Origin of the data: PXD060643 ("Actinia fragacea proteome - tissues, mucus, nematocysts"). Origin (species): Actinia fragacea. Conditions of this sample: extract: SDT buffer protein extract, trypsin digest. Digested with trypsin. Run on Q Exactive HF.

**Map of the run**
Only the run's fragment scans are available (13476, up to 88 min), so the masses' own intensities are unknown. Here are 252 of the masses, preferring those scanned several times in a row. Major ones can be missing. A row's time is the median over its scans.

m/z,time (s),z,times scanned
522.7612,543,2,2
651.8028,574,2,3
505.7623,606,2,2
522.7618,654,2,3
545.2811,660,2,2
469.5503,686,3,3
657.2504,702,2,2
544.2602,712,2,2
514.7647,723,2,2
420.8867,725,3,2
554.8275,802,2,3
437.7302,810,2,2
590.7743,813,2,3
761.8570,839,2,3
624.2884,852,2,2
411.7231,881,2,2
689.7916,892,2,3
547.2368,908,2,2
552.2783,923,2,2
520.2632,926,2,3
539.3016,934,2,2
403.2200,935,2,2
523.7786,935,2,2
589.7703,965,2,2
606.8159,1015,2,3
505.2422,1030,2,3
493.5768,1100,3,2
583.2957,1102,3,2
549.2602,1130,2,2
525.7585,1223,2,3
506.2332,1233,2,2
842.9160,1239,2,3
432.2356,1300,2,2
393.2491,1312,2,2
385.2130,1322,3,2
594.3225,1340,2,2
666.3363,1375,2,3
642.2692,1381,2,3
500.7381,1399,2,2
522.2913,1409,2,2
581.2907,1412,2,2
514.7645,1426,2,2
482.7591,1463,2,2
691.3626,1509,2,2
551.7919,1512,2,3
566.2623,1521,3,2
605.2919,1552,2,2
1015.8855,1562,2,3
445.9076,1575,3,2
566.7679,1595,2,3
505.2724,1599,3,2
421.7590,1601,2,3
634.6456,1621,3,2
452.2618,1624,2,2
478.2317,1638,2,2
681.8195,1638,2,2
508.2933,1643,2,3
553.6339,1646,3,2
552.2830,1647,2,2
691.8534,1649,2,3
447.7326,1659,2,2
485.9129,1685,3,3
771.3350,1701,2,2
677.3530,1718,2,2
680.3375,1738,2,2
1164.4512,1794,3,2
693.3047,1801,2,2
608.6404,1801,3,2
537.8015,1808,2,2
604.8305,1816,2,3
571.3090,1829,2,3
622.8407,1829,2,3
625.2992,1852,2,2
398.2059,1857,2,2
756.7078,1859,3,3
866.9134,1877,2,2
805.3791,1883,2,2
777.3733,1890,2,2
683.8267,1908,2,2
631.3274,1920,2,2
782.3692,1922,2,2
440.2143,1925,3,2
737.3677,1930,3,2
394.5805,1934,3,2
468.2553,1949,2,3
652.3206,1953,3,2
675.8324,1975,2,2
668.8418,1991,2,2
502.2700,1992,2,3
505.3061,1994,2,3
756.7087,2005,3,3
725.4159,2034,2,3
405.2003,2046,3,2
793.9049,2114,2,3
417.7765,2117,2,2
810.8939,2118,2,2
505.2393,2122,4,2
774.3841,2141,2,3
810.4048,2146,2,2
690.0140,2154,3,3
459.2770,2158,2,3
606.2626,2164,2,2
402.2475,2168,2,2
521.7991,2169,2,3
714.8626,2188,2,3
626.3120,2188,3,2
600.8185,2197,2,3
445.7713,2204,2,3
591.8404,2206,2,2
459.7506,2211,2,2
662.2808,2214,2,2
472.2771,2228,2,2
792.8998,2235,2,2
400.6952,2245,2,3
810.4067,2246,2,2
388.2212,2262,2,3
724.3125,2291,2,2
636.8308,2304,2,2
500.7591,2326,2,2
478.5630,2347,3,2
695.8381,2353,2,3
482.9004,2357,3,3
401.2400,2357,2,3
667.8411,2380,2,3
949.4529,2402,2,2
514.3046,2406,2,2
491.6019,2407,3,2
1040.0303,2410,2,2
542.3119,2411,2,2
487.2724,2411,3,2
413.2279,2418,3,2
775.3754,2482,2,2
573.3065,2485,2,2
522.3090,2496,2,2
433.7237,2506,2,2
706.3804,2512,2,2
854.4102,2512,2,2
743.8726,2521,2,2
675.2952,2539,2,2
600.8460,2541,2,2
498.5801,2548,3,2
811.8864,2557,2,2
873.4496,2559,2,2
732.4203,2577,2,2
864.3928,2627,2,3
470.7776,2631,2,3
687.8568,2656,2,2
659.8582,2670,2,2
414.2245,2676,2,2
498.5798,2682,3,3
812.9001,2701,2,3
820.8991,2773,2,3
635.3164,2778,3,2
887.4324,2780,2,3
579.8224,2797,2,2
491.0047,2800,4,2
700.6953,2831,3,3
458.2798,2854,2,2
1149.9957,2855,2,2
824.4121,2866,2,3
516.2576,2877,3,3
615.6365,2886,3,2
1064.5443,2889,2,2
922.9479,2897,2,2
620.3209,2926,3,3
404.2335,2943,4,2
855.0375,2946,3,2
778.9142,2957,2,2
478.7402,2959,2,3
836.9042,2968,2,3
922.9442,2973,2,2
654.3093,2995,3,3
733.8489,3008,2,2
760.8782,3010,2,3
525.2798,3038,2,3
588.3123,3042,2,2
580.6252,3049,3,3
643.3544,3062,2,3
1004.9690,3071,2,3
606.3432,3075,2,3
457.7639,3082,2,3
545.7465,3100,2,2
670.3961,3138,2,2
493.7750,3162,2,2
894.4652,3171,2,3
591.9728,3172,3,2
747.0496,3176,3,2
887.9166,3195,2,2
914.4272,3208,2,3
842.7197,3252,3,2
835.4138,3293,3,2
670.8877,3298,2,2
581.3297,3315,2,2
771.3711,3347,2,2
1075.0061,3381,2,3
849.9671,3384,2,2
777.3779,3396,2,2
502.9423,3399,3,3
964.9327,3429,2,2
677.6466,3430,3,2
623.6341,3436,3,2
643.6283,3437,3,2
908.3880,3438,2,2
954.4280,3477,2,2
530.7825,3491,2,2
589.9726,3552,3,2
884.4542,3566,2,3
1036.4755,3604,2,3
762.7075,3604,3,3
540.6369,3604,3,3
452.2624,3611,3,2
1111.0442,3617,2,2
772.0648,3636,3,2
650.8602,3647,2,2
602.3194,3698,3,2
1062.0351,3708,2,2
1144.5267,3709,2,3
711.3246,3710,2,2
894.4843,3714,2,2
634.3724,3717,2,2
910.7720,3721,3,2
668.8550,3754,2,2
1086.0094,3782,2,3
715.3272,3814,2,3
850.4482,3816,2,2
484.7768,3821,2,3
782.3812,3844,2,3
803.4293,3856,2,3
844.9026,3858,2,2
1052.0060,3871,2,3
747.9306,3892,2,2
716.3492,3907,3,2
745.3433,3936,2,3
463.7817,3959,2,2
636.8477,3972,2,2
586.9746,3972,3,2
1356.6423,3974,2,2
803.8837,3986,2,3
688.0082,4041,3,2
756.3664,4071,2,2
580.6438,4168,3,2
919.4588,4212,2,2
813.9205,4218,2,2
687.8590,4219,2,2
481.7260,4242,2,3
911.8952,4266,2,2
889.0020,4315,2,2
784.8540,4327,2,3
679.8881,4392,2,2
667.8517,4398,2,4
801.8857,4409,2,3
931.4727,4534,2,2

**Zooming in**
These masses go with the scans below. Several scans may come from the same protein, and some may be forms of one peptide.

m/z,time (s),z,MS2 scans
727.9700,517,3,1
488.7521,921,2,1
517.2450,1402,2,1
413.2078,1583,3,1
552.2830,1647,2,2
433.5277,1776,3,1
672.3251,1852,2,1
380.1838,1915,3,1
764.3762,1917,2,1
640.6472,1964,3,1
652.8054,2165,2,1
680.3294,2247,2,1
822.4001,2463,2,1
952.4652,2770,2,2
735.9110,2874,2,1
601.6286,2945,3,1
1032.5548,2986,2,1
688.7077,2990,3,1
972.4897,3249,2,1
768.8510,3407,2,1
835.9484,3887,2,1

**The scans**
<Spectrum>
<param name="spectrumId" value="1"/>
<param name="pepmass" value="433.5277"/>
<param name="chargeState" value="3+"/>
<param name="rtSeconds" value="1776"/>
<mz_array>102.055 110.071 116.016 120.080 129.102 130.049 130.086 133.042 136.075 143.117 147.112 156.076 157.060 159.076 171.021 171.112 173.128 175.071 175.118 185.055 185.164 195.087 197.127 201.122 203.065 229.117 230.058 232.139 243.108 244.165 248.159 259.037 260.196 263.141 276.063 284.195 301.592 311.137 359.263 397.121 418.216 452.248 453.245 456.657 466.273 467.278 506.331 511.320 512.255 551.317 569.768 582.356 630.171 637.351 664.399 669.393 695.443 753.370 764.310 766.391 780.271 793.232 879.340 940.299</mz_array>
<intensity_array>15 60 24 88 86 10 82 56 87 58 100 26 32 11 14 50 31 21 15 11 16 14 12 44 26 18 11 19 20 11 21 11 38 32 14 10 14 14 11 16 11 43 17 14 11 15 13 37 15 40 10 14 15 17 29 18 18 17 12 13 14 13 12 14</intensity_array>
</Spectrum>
Candidate: C(+57.02)DC(+57.02)GHYFVIK (confidence 0.99)
Source protein: Cytochrome c oxidase subunit 5B, mitochondrial-like (LOC116293576, A0A6P8HW62, Actinia tenebrosa)
Annotation: y1 147.112 | y2 260.196 | y3 359.263 | y4 506.331 | y5 669.393 | y8²⁺ 512.255 | y9²⁺ 569.768 | b2 276.063 | b5 630.171 | b6 793.232 | b6²⁺ 397.121 | b7 940.299 | y1-H2O 129.102 | y1-NH3 130.086 | a1 133.042 | imm H 110.071 | imm F 120.080 | imm Y 136.075

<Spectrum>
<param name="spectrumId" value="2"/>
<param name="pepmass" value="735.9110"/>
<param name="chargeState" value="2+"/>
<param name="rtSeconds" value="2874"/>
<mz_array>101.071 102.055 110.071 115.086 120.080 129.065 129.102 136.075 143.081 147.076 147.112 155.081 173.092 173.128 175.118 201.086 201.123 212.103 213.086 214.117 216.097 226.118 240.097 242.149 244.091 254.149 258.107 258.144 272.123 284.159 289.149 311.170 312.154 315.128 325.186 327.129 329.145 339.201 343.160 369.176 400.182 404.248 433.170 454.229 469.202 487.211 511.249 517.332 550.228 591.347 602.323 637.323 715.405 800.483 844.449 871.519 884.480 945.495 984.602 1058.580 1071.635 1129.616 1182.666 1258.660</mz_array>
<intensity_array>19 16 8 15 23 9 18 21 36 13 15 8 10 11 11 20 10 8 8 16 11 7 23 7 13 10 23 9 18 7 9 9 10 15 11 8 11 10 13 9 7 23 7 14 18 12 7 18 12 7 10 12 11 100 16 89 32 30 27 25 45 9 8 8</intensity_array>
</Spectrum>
Candidate: AAEQSIAPSVIGSLK (confidence 0.99)
Source protein: Androglobin-like isoform X5 (LOC116305313, A0A6P8IUT0, Actinia tenebrosa)
Annotation: y1 147.112 | y4 404.248 | y5 517.332 | y8 800.483 | y9 871.519 | y10 984.602 | y11 1071.635 | b2 143.081 | b3 272.123 | b4 400.182 | b5 487.211 | y1-H2O 129.102 | y12-NH3 1182.666 | y12-H2O²⁺ 591.347 | b5-H2O 469.202 | a2 115.086 | internal-AE-CO 173.092 | internal-SI-CO 173.128 | internal-AE 201.086 | internal-SI 201.123 | internal-QS 216.097 | internal-EQ-H2O 240.097 | internal-EQ 258.107 | internal-IGS 258.144 | internal-PSV 284.159 | internal-AEQ 329.145 | imm Q 101.071 | imm E 102.055

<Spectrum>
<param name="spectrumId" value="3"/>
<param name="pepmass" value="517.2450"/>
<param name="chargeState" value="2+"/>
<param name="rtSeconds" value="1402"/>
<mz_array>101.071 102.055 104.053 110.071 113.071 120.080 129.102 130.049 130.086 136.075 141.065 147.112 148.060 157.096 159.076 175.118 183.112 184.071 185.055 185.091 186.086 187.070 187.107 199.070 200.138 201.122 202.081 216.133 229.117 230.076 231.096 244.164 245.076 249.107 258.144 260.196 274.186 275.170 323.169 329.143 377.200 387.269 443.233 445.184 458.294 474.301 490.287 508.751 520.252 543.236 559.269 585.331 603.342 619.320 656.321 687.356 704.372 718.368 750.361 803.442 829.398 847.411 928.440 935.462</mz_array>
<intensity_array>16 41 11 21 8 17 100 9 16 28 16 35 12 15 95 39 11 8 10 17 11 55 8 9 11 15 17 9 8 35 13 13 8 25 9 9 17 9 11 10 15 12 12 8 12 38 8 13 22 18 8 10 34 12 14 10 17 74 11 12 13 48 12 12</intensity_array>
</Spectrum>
Candidate: DAEDESLVR (confidence 0.99)
Source protein: Rho GDP-dissociation inhibitor 3 (LOC116295375, A0A6P8HUR1, Actinia tenebrosa)
Annotation: y1 175.118 | y2 274.186 | y3 387.269 | y4 474.301 | y5 603.342 | y6 718.368 | y7 847.411 | b2 187.070 | y5-H2O 585.331 | y7-H2O 829.398 | a2 159.076 | imm E 102.055

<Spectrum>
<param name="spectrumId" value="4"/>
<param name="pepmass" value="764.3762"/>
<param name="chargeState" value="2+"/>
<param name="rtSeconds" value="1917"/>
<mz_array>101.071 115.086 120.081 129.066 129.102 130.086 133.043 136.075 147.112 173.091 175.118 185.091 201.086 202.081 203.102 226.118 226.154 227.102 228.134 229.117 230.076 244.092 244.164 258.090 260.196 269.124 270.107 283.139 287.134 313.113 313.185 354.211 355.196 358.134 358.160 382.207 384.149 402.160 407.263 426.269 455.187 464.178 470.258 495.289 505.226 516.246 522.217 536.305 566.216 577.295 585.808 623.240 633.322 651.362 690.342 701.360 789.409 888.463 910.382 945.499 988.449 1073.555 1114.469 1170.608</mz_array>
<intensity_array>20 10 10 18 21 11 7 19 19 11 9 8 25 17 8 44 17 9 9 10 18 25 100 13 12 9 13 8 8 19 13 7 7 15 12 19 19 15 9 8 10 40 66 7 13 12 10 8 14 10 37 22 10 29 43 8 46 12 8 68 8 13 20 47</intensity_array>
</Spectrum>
Candidate: GADNPQGVVGYPEPK (confidence 0.99)
Source protein: Heterogeneous nuclear ribonucleoprotein R-like (LOC116302305, A0A6P8IKW7, Actinia tenebrosa)
Annotation: y1 147.112 | y2 244.164 | y4 470.258 | y5 633.322 | y6 690.342 | y7 789.409 | y9 945.499 | y10 1073.555 | y11 1170.608 | y11²⁺ 585.808 | b2 129.066 | b3 244.092 | b4 358.134 | b5 455.187 | y1-H2O 129.102 | y1-NH3 130.086 | y2-H2O 226.154 | y3-H2O 355.196 | y11-NH3²⁺ 577.295 | b6-NH3 566.216 | b7-NH3 623.240 | a2 101.071 | internal-DN-CO 202.081 | internal-PQ 226.118 | internal-PE 227.102 | internal-DN 230.076 | internal-PQG 283.139 | internal-GVVG 313.185 | internal-PQGV 382.207 | imm Y 136.075

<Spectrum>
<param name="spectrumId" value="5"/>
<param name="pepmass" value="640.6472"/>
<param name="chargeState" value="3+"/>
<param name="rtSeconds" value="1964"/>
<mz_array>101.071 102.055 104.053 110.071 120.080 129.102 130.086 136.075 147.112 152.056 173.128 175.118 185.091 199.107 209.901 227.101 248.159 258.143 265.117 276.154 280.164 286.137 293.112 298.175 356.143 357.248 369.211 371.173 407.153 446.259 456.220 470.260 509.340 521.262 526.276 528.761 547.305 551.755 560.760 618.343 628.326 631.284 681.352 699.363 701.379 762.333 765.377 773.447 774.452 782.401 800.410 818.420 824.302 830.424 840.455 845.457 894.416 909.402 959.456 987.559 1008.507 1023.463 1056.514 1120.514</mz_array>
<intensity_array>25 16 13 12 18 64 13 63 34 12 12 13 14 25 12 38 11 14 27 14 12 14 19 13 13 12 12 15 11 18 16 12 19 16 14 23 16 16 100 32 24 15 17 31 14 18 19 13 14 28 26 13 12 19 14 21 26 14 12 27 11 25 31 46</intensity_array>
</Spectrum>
Candidate: DSKPSIATPEEM(+15.99)ATGLEK (confidence 0.99)
Source protein: Cytochrome c oxidase subunit 5B, mitochondrial-like (LOC116293576, A0A6P8HW62, Actinia tenebrosa)
Annotation: y1 147.112 | y2 276.154 | y4 446.259 | y5 547.305 | y6 618.343 | y7 765.377 | y8 894.416 | y9 1023.463 | y10 1120.514 | y10²⁺ 560.760 | b6 628.326 | b7 699.363 | b8 800.410 | y1-H2O 129.102 | y1-NH3 130.086 | y2-H2O 258.143 | y7-CH4SO 701.379 | y8-CH4SO 830.424 | y10-CH4SO 1056.514 | y10-CH4SO²⁺ 528.761 | y10-H2O²⁺ 551.755 | b7-H2O 681.352 | b8-H2O 782.401 | internal-PSI-H2O 280.164 | internal-PSI 298.175 | internal-PEE 356.143 | internal-PSIA 369.211 | internal-PSIAT 470.260 | imm E 102.055 | imm M 104.053

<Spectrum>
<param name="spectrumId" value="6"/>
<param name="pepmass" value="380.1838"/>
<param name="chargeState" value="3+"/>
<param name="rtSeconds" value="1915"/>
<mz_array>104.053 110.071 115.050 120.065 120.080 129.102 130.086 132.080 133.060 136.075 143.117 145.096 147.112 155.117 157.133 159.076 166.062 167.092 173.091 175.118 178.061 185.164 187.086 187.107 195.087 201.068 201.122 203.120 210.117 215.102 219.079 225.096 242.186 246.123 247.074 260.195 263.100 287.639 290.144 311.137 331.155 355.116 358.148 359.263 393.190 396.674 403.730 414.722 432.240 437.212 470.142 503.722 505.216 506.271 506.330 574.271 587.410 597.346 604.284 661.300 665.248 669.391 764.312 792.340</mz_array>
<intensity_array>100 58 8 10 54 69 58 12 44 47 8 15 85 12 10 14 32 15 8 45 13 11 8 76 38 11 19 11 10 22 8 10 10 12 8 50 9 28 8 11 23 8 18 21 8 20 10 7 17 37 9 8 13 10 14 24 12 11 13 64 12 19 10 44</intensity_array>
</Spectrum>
Compared with scan 1, the neutral mass is about 160.03 Da lighter. The peaks in common include scan 1's y1, y2, y3, y4 and y5. Shifted by that mass, divided by the ion's charge: scan 1's b5 to 470.142 (b4 here), y8²⁺ to 432.240 (y7²⁺ here).
Candidate: DC(+57.02)GHYFVIK (confidence 0.99)
Source protein: Cytochrome c oxidase subunit 5B, mitochondrial-like (LOC116293576, A0A6P8HW62, Actinia tenebrosa)
Annotation: y1 147.112 | y2 260.195 | y3 359.263 | y4 506.330 | y5 669.391 | y6²⁺ 403.730 | y7²⁺ 432.240 | b4 470.142 | y1-H2O 129.102 | y1-NH3 130.086 | y2-H2O 242.186 | internal-C(+57.02)GH 355.116 | internal-GHY 358.148 | internal-GHYF 505.216 | imm H 110.071 | imm F 120.080 | imm Y 136.075

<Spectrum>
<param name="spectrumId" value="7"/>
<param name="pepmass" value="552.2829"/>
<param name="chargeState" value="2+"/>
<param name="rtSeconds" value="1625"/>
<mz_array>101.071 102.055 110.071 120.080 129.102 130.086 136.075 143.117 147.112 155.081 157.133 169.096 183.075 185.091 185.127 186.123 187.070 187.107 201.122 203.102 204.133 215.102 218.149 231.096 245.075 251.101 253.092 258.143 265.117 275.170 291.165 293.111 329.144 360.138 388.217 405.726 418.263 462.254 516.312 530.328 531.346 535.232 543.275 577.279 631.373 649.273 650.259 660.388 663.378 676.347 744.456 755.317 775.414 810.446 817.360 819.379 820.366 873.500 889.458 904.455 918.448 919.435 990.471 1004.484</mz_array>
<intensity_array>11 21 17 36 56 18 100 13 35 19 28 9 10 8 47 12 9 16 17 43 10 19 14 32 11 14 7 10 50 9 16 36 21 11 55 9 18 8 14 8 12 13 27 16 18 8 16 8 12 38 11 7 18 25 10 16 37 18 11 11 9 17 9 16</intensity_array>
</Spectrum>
Candidate: QAEDELSLAK (confidence 0.99)
Source protein: NADH dehydrogenase [ubiquinone] 1 alpha subcomplex subunit 5-like (LOC116286644, A0A6P8H8H6, Actinia tenebrosa)
Annotation: y1 147.112 | y2 218.149 | y4 418.263 | y5 531.346 | y6 660.388 | y7 775.414 | y8 904.455 | b3 329.144 | y1-H2O 129.102 | y1-NH3 130.086 | y2-NH3 201.122 | b2-NH3 183.075 | b7-H2O 755.317 | a1 101.071 | p-H2O²⁺ 543.275 | imm E 102.055

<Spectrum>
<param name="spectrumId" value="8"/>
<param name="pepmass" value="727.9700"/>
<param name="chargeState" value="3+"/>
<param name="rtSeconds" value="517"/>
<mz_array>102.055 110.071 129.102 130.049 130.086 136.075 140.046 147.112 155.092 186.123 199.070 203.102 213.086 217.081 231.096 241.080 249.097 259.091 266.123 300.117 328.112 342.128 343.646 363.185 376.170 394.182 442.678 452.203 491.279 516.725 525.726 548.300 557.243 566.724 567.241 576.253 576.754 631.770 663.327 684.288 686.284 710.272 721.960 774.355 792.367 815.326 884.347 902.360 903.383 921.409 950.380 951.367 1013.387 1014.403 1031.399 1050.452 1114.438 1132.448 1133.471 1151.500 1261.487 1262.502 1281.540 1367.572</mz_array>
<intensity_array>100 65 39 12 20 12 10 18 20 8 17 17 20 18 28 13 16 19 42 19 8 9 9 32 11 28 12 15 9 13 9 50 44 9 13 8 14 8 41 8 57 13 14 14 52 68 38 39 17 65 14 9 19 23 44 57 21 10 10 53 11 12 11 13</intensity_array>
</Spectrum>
Candidate: HQQYEESETEEEDGKSEK (confidence 0.99)
Source protein: Membrane-associated progesterone receptor component 1-like (LOC116289584, A0A6P8HII7, Actinia tenebrosa)
Annotation: y1 147.112 | y3 363.185 | y4 491.279 | y5 548.300 | y6 663.327 | y7 792.367 | y8 921.409 | y9 1050.452 | y9²⁺ 525.726 | y10 1151.500 | y10²⁺ 576.253 | y12 1367.572 | y12²⁺ 684.288 | b2 266.123 | b3 394.182 | b4 557.243 | b5 686.284 | b5²⁺ 343.646 | b6 815.326 | b7 902.360 | b8 1031.399 | b9 1132.448 | b9²⁺ 566.724 | b10 1261.487 | y1-H2O 129.102 | y1-NH3 130.086 | y7-H2O 774.355 | y8-H2O²⁺ 452.203 | y9-H2O²⁺ 516.725 | y11-H2O²⁺ 631.770 | y16-NH3²⁺ 950.380 | y17-NH3²⁺ 1014.403 | b2-NH3 249.097 | b3-H2O 376.170 | b7-H2O 884.347 | b7-H2O²⁺ 442.678 | b8-H2O 1013.387 | b9-H2O 1114.438 | p-H2O³⁺ 721.960 | internal-GK 186.123 | internal-ES-H2O 199.070 | internal-ET-CO 203.102 | internal-ET-H2O 213.086 | internal-ES 217.081 | internal-ET 231.096 | internal-EE-H2O 241.080 | internal-EE 259.091 | imm E 102.055 | imm H 110.071 | imm Y 136.075

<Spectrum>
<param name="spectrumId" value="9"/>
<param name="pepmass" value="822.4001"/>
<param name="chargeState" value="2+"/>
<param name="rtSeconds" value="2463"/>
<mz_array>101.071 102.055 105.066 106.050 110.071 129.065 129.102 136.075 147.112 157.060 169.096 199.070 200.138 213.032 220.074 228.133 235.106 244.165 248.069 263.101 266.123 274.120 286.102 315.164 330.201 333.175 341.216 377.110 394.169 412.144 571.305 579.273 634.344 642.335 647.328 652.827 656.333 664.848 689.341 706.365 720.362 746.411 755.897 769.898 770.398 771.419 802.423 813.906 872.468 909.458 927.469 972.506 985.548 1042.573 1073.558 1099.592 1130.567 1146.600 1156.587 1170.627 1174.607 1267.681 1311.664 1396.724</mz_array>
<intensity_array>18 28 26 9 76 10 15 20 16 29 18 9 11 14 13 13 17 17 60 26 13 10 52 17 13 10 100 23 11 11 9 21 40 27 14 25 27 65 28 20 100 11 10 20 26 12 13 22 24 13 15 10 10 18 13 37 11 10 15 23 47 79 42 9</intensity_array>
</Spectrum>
Candidate: SC(+57.02)EPAGGLTSLTEPPK (confidence 0.99)
Source protein: NADH dehydrogenase [ubiquinone] flavoprotein 2, mitochondrial-like (LOC116296620, A0A6P8HZ06, Actinia tenebrosa)
Annotation: y1 147.112 | y2 244.165 | y3 341.216 | y5 571.305 | y7 771.419 | y8 872.468 | y9 985.548 | y10 1042.573 | y11 1099.592 | y12 1170.627 | y13 1267.681 | y13²⁺ 634.344 | y14 1396.724 | b2 248.069 | b3 377.110 | y1-H2O 129.102 | a2 220.074 | internal-GGL 228.133 | imm E 102.055

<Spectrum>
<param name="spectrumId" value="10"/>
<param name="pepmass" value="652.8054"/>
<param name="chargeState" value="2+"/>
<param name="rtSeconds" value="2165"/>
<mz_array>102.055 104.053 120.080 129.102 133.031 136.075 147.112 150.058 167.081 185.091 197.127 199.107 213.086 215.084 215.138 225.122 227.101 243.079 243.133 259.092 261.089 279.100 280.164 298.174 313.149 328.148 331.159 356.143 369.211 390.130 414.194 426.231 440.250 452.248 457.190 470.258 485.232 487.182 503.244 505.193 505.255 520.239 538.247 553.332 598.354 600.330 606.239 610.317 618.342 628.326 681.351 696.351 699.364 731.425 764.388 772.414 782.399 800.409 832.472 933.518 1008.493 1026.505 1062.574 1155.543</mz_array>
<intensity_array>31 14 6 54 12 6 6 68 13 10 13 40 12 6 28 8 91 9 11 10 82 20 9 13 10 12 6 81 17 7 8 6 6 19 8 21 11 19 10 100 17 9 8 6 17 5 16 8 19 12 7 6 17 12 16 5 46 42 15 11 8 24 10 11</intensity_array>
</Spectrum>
Compared with scan 5, this peptide measures about 615.32 Da lighter. Recurring here: that scan's b6, b7 and b8. Shifted by that mass: that scan's y7 to 150.058 (y1 here), y8 to 279.100 (y2 here), y10 to 505.193 (y4 here).
Candidate: DSKPSIATPEEM (confidence 0.99)
Source protein: Cytochrome c oxidase subunit 5B, mitochondrial-like (LOC116293576, A0A6P8HW62, Actinia tenebrosa)
Annotation: y1 150.058 | y2 279.100 | y4 505.193 | y5 606.239 | b3 331.159 | b6 628.326 | b7 699.364 | b8 800.409 | b10 1026.505 | b11 1155.543 | y2-H2O 261.089 | y3-H2O 390.130 | y4-H2O 487.182 | b3-H2O 313.149 | b6-H2O 610.317 | b7-H2O 681.351 | b8-H2O 782.399 | b10-H2O 1008.493 | a6 600.330 | a8 772.414 | internal-PS-H2O 167.081 | internal-PS 185.091 | internal-TP 199.107 | internal-PE 227.101 | internal-EE 259.092 | internal-PSI-H2O 280.164 | internal-PSI 298.174 | internal-TPE 328.148 | internal-PEE 356.143 | internal-PSIA 369.211 | internal-TPEE 457.190 | internal-PSIAT 470.258 | imm E 102.055 | imm M 104.053

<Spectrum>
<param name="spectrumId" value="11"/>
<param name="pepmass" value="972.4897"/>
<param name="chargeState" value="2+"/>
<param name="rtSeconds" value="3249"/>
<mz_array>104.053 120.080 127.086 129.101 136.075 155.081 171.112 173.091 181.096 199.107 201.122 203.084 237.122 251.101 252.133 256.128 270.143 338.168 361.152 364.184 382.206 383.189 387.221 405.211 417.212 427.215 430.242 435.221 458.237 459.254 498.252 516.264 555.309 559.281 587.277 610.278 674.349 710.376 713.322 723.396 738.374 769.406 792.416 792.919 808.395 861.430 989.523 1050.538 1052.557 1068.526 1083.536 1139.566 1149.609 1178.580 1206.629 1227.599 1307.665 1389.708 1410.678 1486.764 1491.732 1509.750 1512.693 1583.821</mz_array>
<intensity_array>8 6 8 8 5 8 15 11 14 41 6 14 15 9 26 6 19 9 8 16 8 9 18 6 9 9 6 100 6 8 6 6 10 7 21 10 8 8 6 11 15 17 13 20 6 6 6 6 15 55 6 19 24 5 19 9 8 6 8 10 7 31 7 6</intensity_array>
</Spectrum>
Candidate: MATGPPGTLEKPTEVPTAF (confidence 0.99)
Source protein: Cytochrome c oxidase subunit 5B, mitochondrial-like (LOC116293576, A0A6P8HW62, Actinia tenebrosa)
Annotation: y2 237.122 | y3 338.168 | y4 435.221 | y8 861.430 | y9 989.523 | y13 1389.708 | y14 1486.764 | y15 1583.821 | y15²⁺ 792.416 | b2 203.084 | b4 361.152 | b8 713.322 | b11 1083.536 | b14 1410.678 | b15 1509.750 | y4-H2O 417.212 | b9-H2O 808.395 | b15-H2O 1491.732 | internal-GPP 252.133 | internal-TGP 256.128 | internal-PTA 270.143 | internal-PTEV 427.215 | internal-PGTLE 498.252 | imm M 104.053 | imm F 120.080 | y15²⁺ isotope 792.919

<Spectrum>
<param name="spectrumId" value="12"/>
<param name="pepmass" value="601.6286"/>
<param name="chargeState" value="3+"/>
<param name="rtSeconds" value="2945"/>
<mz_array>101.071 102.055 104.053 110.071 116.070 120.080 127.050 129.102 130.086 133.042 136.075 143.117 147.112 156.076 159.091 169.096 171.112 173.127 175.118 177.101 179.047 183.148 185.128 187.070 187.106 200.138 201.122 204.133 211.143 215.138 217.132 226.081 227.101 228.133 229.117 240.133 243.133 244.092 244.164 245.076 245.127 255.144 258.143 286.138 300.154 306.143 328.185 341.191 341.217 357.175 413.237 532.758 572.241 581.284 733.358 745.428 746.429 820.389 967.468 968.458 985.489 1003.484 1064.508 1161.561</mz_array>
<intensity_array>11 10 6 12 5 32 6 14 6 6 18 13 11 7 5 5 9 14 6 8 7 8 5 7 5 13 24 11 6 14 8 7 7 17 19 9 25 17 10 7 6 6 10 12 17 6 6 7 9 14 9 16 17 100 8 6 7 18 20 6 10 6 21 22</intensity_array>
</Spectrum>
Candidate: GDIENLPPFSGSFTHGK (confidence 0.99)
Source protein: MYCBP-associated protein-like (LOC116305013, A0A6P8IXC9, Actinia tenebrosa)
Annotation: y1 147.112 | y2 204.133 | y3 341.191 | y7 733.358 | y8 820.389 | y10 1064.508 | y10²⁺ 532.758 | y11 1161.561 | y11²⁺ 581.284 | b3 286.138 | y1-H2O 129.102 | y1-NH3 130.086 | y2-NH3 187.106 | a3 258.143 | internal-IEN 357.175 | imm E 102.055 | imm H 110.071 | imm F 120.080

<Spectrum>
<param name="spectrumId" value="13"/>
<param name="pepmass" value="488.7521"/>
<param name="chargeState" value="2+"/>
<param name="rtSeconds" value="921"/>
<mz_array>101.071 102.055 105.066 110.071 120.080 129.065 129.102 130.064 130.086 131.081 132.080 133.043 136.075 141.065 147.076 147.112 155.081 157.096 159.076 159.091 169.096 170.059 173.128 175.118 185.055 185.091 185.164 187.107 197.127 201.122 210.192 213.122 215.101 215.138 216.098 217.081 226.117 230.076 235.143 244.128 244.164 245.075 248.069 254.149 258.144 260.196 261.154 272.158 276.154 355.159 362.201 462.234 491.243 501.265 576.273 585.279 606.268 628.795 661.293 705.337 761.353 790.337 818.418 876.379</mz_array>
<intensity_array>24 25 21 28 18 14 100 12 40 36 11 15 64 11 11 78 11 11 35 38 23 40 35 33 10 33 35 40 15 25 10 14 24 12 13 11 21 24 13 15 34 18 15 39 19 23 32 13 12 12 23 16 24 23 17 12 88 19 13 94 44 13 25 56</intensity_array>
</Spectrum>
Candidate: ASLVDETNK (confidence 0.99)
Source protein: Cilia- and flagella-associated protein 410-like (LOC116294672, A0A6P8HP66, Actinia tenebrosa)
Annotation: y1 147.112 | y2 261.154 | y3 362.201 | y4 491.243 | y5 606.268 | y6 705.337 | y7 818.418 | b2 159.076 | b3 272.158 | y1-H2O 129.102 | y1-NH3 130.086 | y2-NH3 244.128 | b2-H2O 141.065 | b3-H2O 254.149 | a2 131.081 | a3 244.164 | imm E 102.055

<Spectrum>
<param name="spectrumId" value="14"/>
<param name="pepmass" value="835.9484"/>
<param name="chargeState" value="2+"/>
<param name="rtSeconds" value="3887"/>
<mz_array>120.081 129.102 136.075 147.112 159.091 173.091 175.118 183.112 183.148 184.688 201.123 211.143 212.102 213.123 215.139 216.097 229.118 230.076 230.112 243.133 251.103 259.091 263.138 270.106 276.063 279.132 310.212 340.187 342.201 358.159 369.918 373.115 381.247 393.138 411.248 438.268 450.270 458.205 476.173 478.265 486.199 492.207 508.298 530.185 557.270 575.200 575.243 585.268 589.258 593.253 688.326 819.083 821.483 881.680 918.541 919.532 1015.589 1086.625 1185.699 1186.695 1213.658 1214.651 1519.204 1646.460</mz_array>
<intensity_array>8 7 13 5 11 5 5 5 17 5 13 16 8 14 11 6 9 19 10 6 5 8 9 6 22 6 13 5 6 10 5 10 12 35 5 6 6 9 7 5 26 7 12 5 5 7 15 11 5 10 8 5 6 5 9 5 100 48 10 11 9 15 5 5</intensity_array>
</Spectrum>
Candidate: DC(+57.02)PLVAPPPPIEIPR (confidence 0.99)
Source protein: Androglobin-like isoform X5 (LOC116305313, A0A6P8IUT0, Actinia tenebrosa)
Annotation: y1 175.118 | y7 821.483 | y7²⁺ 411.248 | y8 918.541 | y9 1015.589 | y9²⁺ 508.298 | y10 1086.625 | y11 1185.699 | b2 276.063 | b3 373.115 | b4 486.199 | b5 585.268 | a4 458.205 | a5 557.270 | internal-PLV 310.212 | internal-PIE 340.187 | internal-PLVA 381.247 | y11 isotope 1186.695

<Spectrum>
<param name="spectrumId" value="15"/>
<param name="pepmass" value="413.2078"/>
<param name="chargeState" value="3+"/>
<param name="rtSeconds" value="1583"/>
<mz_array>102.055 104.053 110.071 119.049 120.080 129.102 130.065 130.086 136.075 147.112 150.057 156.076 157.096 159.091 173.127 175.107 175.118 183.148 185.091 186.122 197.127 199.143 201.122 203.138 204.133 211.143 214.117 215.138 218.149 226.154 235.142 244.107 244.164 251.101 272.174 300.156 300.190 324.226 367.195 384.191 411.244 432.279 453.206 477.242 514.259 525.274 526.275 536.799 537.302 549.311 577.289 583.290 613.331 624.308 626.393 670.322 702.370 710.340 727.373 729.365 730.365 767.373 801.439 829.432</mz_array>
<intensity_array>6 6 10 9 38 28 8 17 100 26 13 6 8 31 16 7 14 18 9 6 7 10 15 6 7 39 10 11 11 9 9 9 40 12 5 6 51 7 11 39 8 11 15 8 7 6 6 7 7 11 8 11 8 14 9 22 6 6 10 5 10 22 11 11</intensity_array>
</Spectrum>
Candidate: NGWIPSGDHVR (confidence 0.99)
Source protein: UPF0577 protein KIAA1324-like (LOC116295656, A0A6P8HVN7, Actinia tenebrosa)
Annotation: y1 175.118 | y3 411.244 | y4 526.275 | y5 583.290 | y6 670.322 | y7 767.373 | y7²⁺ 384.191 | imm H 110.071 | imm W 159.091

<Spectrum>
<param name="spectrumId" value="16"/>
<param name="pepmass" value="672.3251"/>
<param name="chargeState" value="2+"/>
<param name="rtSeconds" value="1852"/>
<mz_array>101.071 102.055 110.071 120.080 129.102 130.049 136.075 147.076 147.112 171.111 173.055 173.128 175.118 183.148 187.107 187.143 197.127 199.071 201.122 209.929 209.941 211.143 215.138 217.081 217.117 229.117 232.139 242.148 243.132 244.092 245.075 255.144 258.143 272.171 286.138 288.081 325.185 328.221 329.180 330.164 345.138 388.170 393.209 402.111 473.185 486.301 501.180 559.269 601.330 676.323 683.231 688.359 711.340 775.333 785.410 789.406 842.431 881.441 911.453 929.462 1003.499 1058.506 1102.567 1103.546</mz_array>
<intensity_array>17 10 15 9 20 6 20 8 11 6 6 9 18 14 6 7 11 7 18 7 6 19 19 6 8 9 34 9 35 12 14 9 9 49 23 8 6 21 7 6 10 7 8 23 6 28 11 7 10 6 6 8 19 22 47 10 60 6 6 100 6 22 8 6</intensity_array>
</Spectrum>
Candidate: GDLESGPSDTLPR (confidence 0.99)
Source protein: Androglobin-like isoform X5 (LOC116305313, A0A6P8IUT0, Actinia tenebrosa)
Annotation: y1 175.118 | y2 272.171 | y4 486.301 | y5 601.330 | y6 688.359 | y7 785.410 | y7²⁺ 393.209 | y8 842.431 | y9 929.462 | y10 1058.506 | b2 173.055 | b3 286.138 | y2-NH3 255.144 | y9-H2O 911.453 | a3 258.143 | internal-LP-CO 183.148 | internal-TL-CO 187.143 | internal-TL-H2O 197.127 | internal-ES-H2O 199.071 | internal-DL-CO 201.122 | internal-LP 211.143 | internal-TL 215.138 | internal-ES 217.081 | internal-DL 229.117 | internal-LE 243.132 | internal-LES 330.164 | imm E 102.055

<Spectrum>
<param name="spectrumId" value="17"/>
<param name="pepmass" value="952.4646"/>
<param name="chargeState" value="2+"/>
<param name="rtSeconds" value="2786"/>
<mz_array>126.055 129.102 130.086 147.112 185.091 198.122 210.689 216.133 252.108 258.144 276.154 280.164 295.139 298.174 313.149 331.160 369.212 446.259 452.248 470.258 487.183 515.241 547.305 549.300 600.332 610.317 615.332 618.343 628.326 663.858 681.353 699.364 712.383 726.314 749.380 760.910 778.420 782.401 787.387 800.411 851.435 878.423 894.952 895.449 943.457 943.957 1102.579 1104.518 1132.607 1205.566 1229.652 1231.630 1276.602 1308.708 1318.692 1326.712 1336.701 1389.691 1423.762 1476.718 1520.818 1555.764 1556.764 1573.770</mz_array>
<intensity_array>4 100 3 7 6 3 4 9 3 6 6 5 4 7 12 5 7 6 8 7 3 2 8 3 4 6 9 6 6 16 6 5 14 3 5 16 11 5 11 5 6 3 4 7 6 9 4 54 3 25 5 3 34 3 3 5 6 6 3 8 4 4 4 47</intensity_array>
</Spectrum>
Compared with scan 5, the neutral mass is about 16.01 Da lighter. The peaks in common include scan 5's b6, b7, b8, y1, y2, y4, y5 and y6. Moved by the same mass: scan 5's y7 to 749.380, y8 to 878.423, y10 to 1104.518.
Candidate: DSKPSIATPEEMATGLEK (confidence 0.99)
Source protein: Cytochrome c oxidase subunit 5B, mitochondrial-like (LOC116293576, A0A6P8HW62, Actinia tenebrosa)
Annotation: y1 147.112 | y2 276.154 | y4 446.259 | y5 547.305 | y6 618.343 | y7 749.380 | y8 878.423 | y10 1104.518 | y11 1205.566 | y12 1276.602 | y13 1389.691 | y14 1476.718 | y15 1573.770 | y15²⁺ 787.387 | y16²⁺ 851.435 | y17²⁺ 894.952 | b3 331.160 | b5 515.241 | b6 628.326 | b7 699.364 | b8 800.411 | y1-H2O 129.102 | y1-NH3 130.086 | y2-H2O 258.144 | y6-H2O 600.332 | y15-H2O 1555.764 | b3-H2O 313.149 | b6-H2O 610.317 | b7-H2O 681.353 | b8-H2O 782.401 | p-H2O²⁺ 943.457 | p-NH3²⁺ 943.957 | internal-PS 185.091 | internal-SK-H2O 198.122 | internal-SK 216.133 | internal-PSI-H2O 280.164 | internal-PSI 298.174 | internal-PSIA 369.212 | internal-PSIAT 470.258 | internal-PEEM 487.183 | y17²⁺ isotope 895.449 | y15-H2O isotope 1556.764

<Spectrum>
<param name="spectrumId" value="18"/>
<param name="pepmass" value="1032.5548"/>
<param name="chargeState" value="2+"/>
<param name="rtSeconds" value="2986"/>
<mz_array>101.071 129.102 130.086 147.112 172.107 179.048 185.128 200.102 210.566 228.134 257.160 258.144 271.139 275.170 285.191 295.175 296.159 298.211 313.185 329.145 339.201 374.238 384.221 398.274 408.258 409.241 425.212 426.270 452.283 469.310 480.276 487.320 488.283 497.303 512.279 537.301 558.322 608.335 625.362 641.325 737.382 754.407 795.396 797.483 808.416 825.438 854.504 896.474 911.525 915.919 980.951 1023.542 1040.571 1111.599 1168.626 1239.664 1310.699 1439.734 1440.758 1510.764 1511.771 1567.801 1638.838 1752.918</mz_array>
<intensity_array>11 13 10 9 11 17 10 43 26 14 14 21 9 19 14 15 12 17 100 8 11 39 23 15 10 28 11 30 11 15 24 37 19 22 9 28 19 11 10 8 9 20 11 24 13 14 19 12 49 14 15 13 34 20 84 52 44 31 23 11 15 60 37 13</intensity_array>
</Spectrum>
Candidate: QALLAGAEAAGAEGGPNVIVQK (confidence 0.99)
Source protein: Rho GDP-dissociation inhibitor 3 (LOC116295375, A0A6P8HUR1, Actinia tenebrosa)
Annotation: y1 147.112 | y2 275.170 | y3 374.238 | y4 487.320 | y7 797.483 | y8 854.504 | y9 911.525 | y10 1040.571 | y11 1111.599 | y12 1168.626 | y13 1239.664 | y14 1310.699 | y15 1439.734 | y16 1510.764 | y17 1567.801 | y18 1638.838 | b2 200.102 | b3 313.185 | b4 426.270 | b5 497.303 | b7 625.362 | b8 754.407 | b9 825.438 | b10 896.474 | y1-H2O 129.102 | y1-NH3 130.086 | y2-H2O 257.160 | y2-NH3 258.144 | y4-H2O 469.310 | b3-H2O 295.175 | b3-NH3 296.159 | b4-H2O 408.258 | b4-NH3 409.241 | b5-NH3 480.276 | b6-NH3 537.301 | b7-NH3 608.335 | b8-NH3 737.382 | b9-NH3 808.416 | a1 101.071 | a2 172.107 | a3 285.191 | a4 398.274 | p-H2O²⁺ 1023.542 | internal-AL 185.128 | internal-VQ 228.134 | internal-AAGA 271.139 | internal-ALL 298.211 | internal-AGAE 329.145 | y16 isotope 1511.771

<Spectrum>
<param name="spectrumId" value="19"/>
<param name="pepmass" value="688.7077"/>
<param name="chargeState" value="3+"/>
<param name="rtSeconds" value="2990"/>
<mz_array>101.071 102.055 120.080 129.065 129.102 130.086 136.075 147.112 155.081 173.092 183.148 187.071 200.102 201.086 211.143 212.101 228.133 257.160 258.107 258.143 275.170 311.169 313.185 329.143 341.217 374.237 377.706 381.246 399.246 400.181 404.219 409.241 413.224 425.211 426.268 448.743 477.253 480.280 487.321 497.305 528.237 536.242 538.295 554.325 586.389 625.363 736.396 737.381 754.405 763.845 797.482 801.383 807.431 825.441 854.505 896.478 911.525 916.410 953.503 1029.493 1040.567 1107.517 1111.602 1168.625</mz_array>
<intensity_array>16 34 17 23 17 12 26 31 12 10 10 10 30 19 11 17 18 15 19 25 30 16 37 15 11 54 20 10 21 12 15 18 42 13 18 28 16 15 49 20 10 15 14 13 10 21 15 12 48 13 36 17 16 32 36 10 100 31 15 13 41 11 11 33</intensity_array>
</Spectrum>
The same neutral mass as scan 18, at another charge and at about the same time. Shared peaks include that scan's y3, y4, y7, y8, y9, y10, y11 and y12.
Candidate: QALLAGAEAAGAEGGPNVIVQK (confidence 0.99)
Source protein: Rho GDP-dissociation inhibitor 3 (LOC116295375, A0A6P8HUR1, Actinia tenebrosa)
Annotation: y1 147.112 | y2 275.170 | y3 374.237 | y4 487.321 | y5 586.389 | y7 797.482 | y7²⁺ 399.246 | y8 854.505 | y9 911.525 | y10 1040.567 | y11 1111.602 | y12 1168.625 | b2 200.102 | b3 313.185 | b4 426.268 | b5 497.305 | b6 554.325 | b7 625.363 | b8 754.405 | b9 825.441 | b10 896.478 | b11 953.503 | y1-H2O 129.102 | y1-NH3 130.086 | y2-H2O 257.160 | y2-NH3 258.143 | b4-NH3 409.241 | b5-NH3 480.280 | b8-H2O 736.396 | b8-NH3 737.381 | b9-H2O 807.431 | a1 101.071 | internal-AG 129.065 | internal-GP 155.081 | internal-AE-CO 173.092 | internal-EG 187.071 | internal-AE 201.086 | internal-PN 212.101 | internal-VQ 228.133 | internal-GAE 258.107 | internal-PNV 311.169 | internal-AGAE 329.143 | internal-IVQ 341.217 | imm E 102.055

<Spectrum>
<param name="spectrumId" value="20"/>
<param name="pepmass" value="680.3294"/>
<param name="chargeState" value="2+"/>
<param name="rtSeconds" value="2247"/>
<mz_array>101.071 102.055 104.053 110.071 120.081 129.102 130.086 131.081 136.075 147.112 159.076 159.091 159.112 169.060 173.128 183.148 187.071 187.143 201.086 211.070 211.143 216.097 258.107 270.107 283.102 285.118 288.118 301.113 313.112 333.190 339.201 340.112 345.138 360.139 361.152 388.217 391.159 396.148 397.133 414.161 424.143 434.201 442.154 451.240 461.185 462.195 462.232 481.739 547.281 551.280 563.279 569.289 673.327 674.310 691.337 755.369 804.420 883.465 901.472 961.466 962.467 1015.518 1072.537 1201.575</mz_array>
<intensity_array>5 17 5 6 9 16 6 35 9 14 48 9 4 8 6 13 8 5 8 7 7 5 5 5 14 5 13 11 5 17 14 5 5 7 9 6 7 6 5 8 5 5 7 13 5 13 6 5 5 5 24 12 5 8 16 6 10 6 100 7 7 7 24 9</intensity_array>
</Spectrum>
Candidate: SAEGNPLQTEWK (confidence 0.99)
Source protein: Uncharacterized protein LOC116305851 isoform X1 (LOC116305851, A0A6P8IWC8, Actinia tenebrosa)
Annotation: y1 147.112 | y2 333.190 | y3 462.232 | y4 563.279 | y5 691.337 | y6 804.420 | y7 901.472 | y7²⁺ 451.240 | y8 1015.518 | y9 1072.537 | y10 1201.575 | b2 159.076 | b3 288.118 | b4 345.138 | y1-H2O 129.102 | y1-NH3 130.086 | y5-H2O 673.327 | y5-NH3 674.310 | y7-H2O 883.465 | b3-H2O 270.107 | b5-NH3 442.154 | a2 131.081 | internal-EG-H2O 169.060 | internal-PL-CO 183.148 | internal-EG 187.071 | internal-AE 201.086 | internal-PL 211.143 | internal-AEG 258.107 | internal-EGN-H2O 283.102 | internal-EGN 301.113 | internal-PLQ 339.201 | internal-PLQTE 569.289 | internal-PLQTEW 755.369 | imm Q 101.071 | imm E 102.055 | imm W 159.091

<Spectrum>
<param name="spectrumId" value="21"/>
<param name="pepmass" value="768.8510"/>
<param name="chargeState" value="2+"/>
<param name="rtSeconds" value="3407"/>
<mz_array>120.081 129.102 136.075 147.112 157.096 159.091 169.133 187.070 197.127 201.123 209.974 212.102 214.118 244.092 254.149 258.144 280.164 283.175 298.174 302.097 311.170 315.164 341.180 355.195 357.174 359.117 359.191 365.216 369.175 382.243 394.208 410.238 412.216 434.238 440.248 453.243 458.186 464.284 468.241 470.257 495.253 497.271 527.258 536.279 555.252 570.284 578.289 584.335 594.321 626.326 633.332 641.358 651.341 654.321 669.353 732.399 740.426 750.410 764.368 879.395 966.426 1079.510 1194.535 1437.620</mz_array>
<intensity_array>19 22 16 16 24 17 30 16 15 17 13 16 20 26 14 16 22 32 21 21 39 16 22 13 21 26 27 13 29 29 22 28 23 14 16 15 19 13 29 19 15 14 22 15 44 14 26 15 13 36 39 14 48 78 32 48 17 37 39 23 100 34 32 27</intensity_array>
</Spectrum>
Candidate: VGGEDISDWGSWTK (confidence 0.99)
Source protein: UPF0577 protein KIAA1324-like (LOC116295656, A0A6P8HVN7, Actinia tenebrosa)
Annotation: y1 147.112 | y3 434.238 | y5 578.289 | y6 764.368 | y7 879.395 | y8 966.426 | y9 1079.510 | y10 1194.535 | y13 1437.620 | b2 157.096 | b3 214.118 | b5 458.186 | a2 129.102 | internal-GGE 244.092 | internal-GED 302.097 | internal-GGED 359.117 | imm W 159.091

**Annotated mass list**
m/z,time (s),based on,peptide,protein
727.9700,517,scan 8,HQQYEESETEEEDGKSEK,Membrane-associated progesterone receptor component 1-like (A0A6P8HII7)
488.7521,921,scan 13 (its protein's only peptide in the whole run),ASLVDETNK,Cilia- and flagella-associated protein 410-like (A0A6P8HP66) (rests on one peptide)
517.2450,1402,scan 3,DAEDESLVR,Rho GDP-dissociation inhibitor 3 (A0A6P8HUR1)
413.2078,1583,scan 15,NGWIPSGDHVR,UPF0577 protein KIAA1324-like (A0A6P8HVN7)
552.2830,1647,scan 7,QAEDELSLAK,NADH dehydrogenase [ubiquinone] 1 alpha subcomplex subunit 5-like (A0A6P8H8H6)
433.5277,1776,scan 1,C(+57.02)DC(+57.02)GHYFVIK,"Cytochrome c oxidase subunit 5B, mitochondrial-like (A0A6P8HW62)"
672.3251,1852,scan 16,GDLESGPSDTLPR,Androglobin-like isoform X5 (A0A6P8IUT0)
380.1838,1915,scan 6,DC(+57.02)GHYFVIK,"Cytochrome c oxidase subunit 5B, mitochondrial-like (A0A6P8HW62)"
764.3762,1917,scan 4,GADNPQGVVGYPEPK,Heterogeneous nuclear ribonucleoprotein R-like (A0A6P8IKW7)
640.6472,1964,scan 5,DSKPSIATPEEM(+15.99)ATGLEK,"Cytochrome c oxidase subunit 5B, mitochondrial-like (A0A6P8HW62)"
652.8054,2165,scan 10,DSKPSIATPEEM,"Cytochrome c oxidase subunit 5B, mitochondrial-like (A0A6P8HW62)"
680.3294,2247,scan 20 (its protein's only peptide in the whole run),SAEGNPLQTEWK,Uncharacterized protein LOC116305851 isoform X1 (A0A6P8IWC8) (rests on one peptide)
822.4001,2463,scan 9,SC(+57.02)EPAGGLTSLTEPPK,"NADH dehydrogenase [ubiquinone] flavoprotein 2, mitochondrial-like (A0A6P8HZ06)"
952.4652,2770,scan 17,DSKPSIATPEEMATGLEK,"Cytochrome c oxidase subunit 5B, mitochondrial-like (A0A6P8HW62)"
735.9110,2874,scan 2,AAEQSIAPSVIGSLK,Androglobin-like isoform X5 (A0A6P8IUT0)
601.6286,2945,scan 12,GDIENLPPFSGSFTHGK,MYCBP-associated protein-like (A0A6P8IXC9)
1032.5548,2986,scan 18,QALLAGAEAAGAEGGPNVIVQK,Rho GDP-dissociation inhibitor 3 (A0A6P8HUR1)
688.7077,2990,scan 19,QALLAGAEAAGAEGGPNVIVQK,Rho GDP-dissociation inhibitor 3 (A0A6P8HUR1)
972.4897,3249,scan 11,MATGPPGTLEKPTEVPTAF,"Cytochrome c oxidase subunit 5B, mitochondrial-like (A0A6P8HW62)"
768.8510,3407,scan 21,VGGEDISDWGSWTK,UPF0577 protein KIAA1324-like (A0A6P8HVN7)
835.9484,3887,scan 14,DC(+57.02)PLVAPPPPIEIPR,Androglobin-like isoform X5 (A0A6P8IUT0)

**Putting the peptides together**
- Scans 1, 5, 6, 10, 11 and 17: 5 peptides of Cytochrome c oxidase subunit 5B, mitochondrial-like (LOC116293576, A0A6P8HW62, Actinia tenebrosa). These scans cover residues 39-56, 74-92 and 121-130 of its 139 residues.
- Scans 2, 14 and 16: 3 peptides of Androglobin-like isoform X5 (LOC116305313, A0A6P8IUT0, Actinia tenebrosa). These scans cover residues 22-36, 463-477 and 1539-1551 of its 1841 residues.
- Scans 3, 18 and 19: 2 peptides of Rho GDP-dissociation inhibitor 3 (LOC116295375, A0A6P8HUR1, Actinia tenebrosa). These scans cover residues 38-46 and 49-70 of its 198 residues.
- Scans 15 and 21: 2 peptides of UPF0577 protein KIAA1324-like (LOC116295656, A0A6P8HVN7, Actinia tenebrosa). These scans cover residues 92-105 and 445-455 of its 994 residues.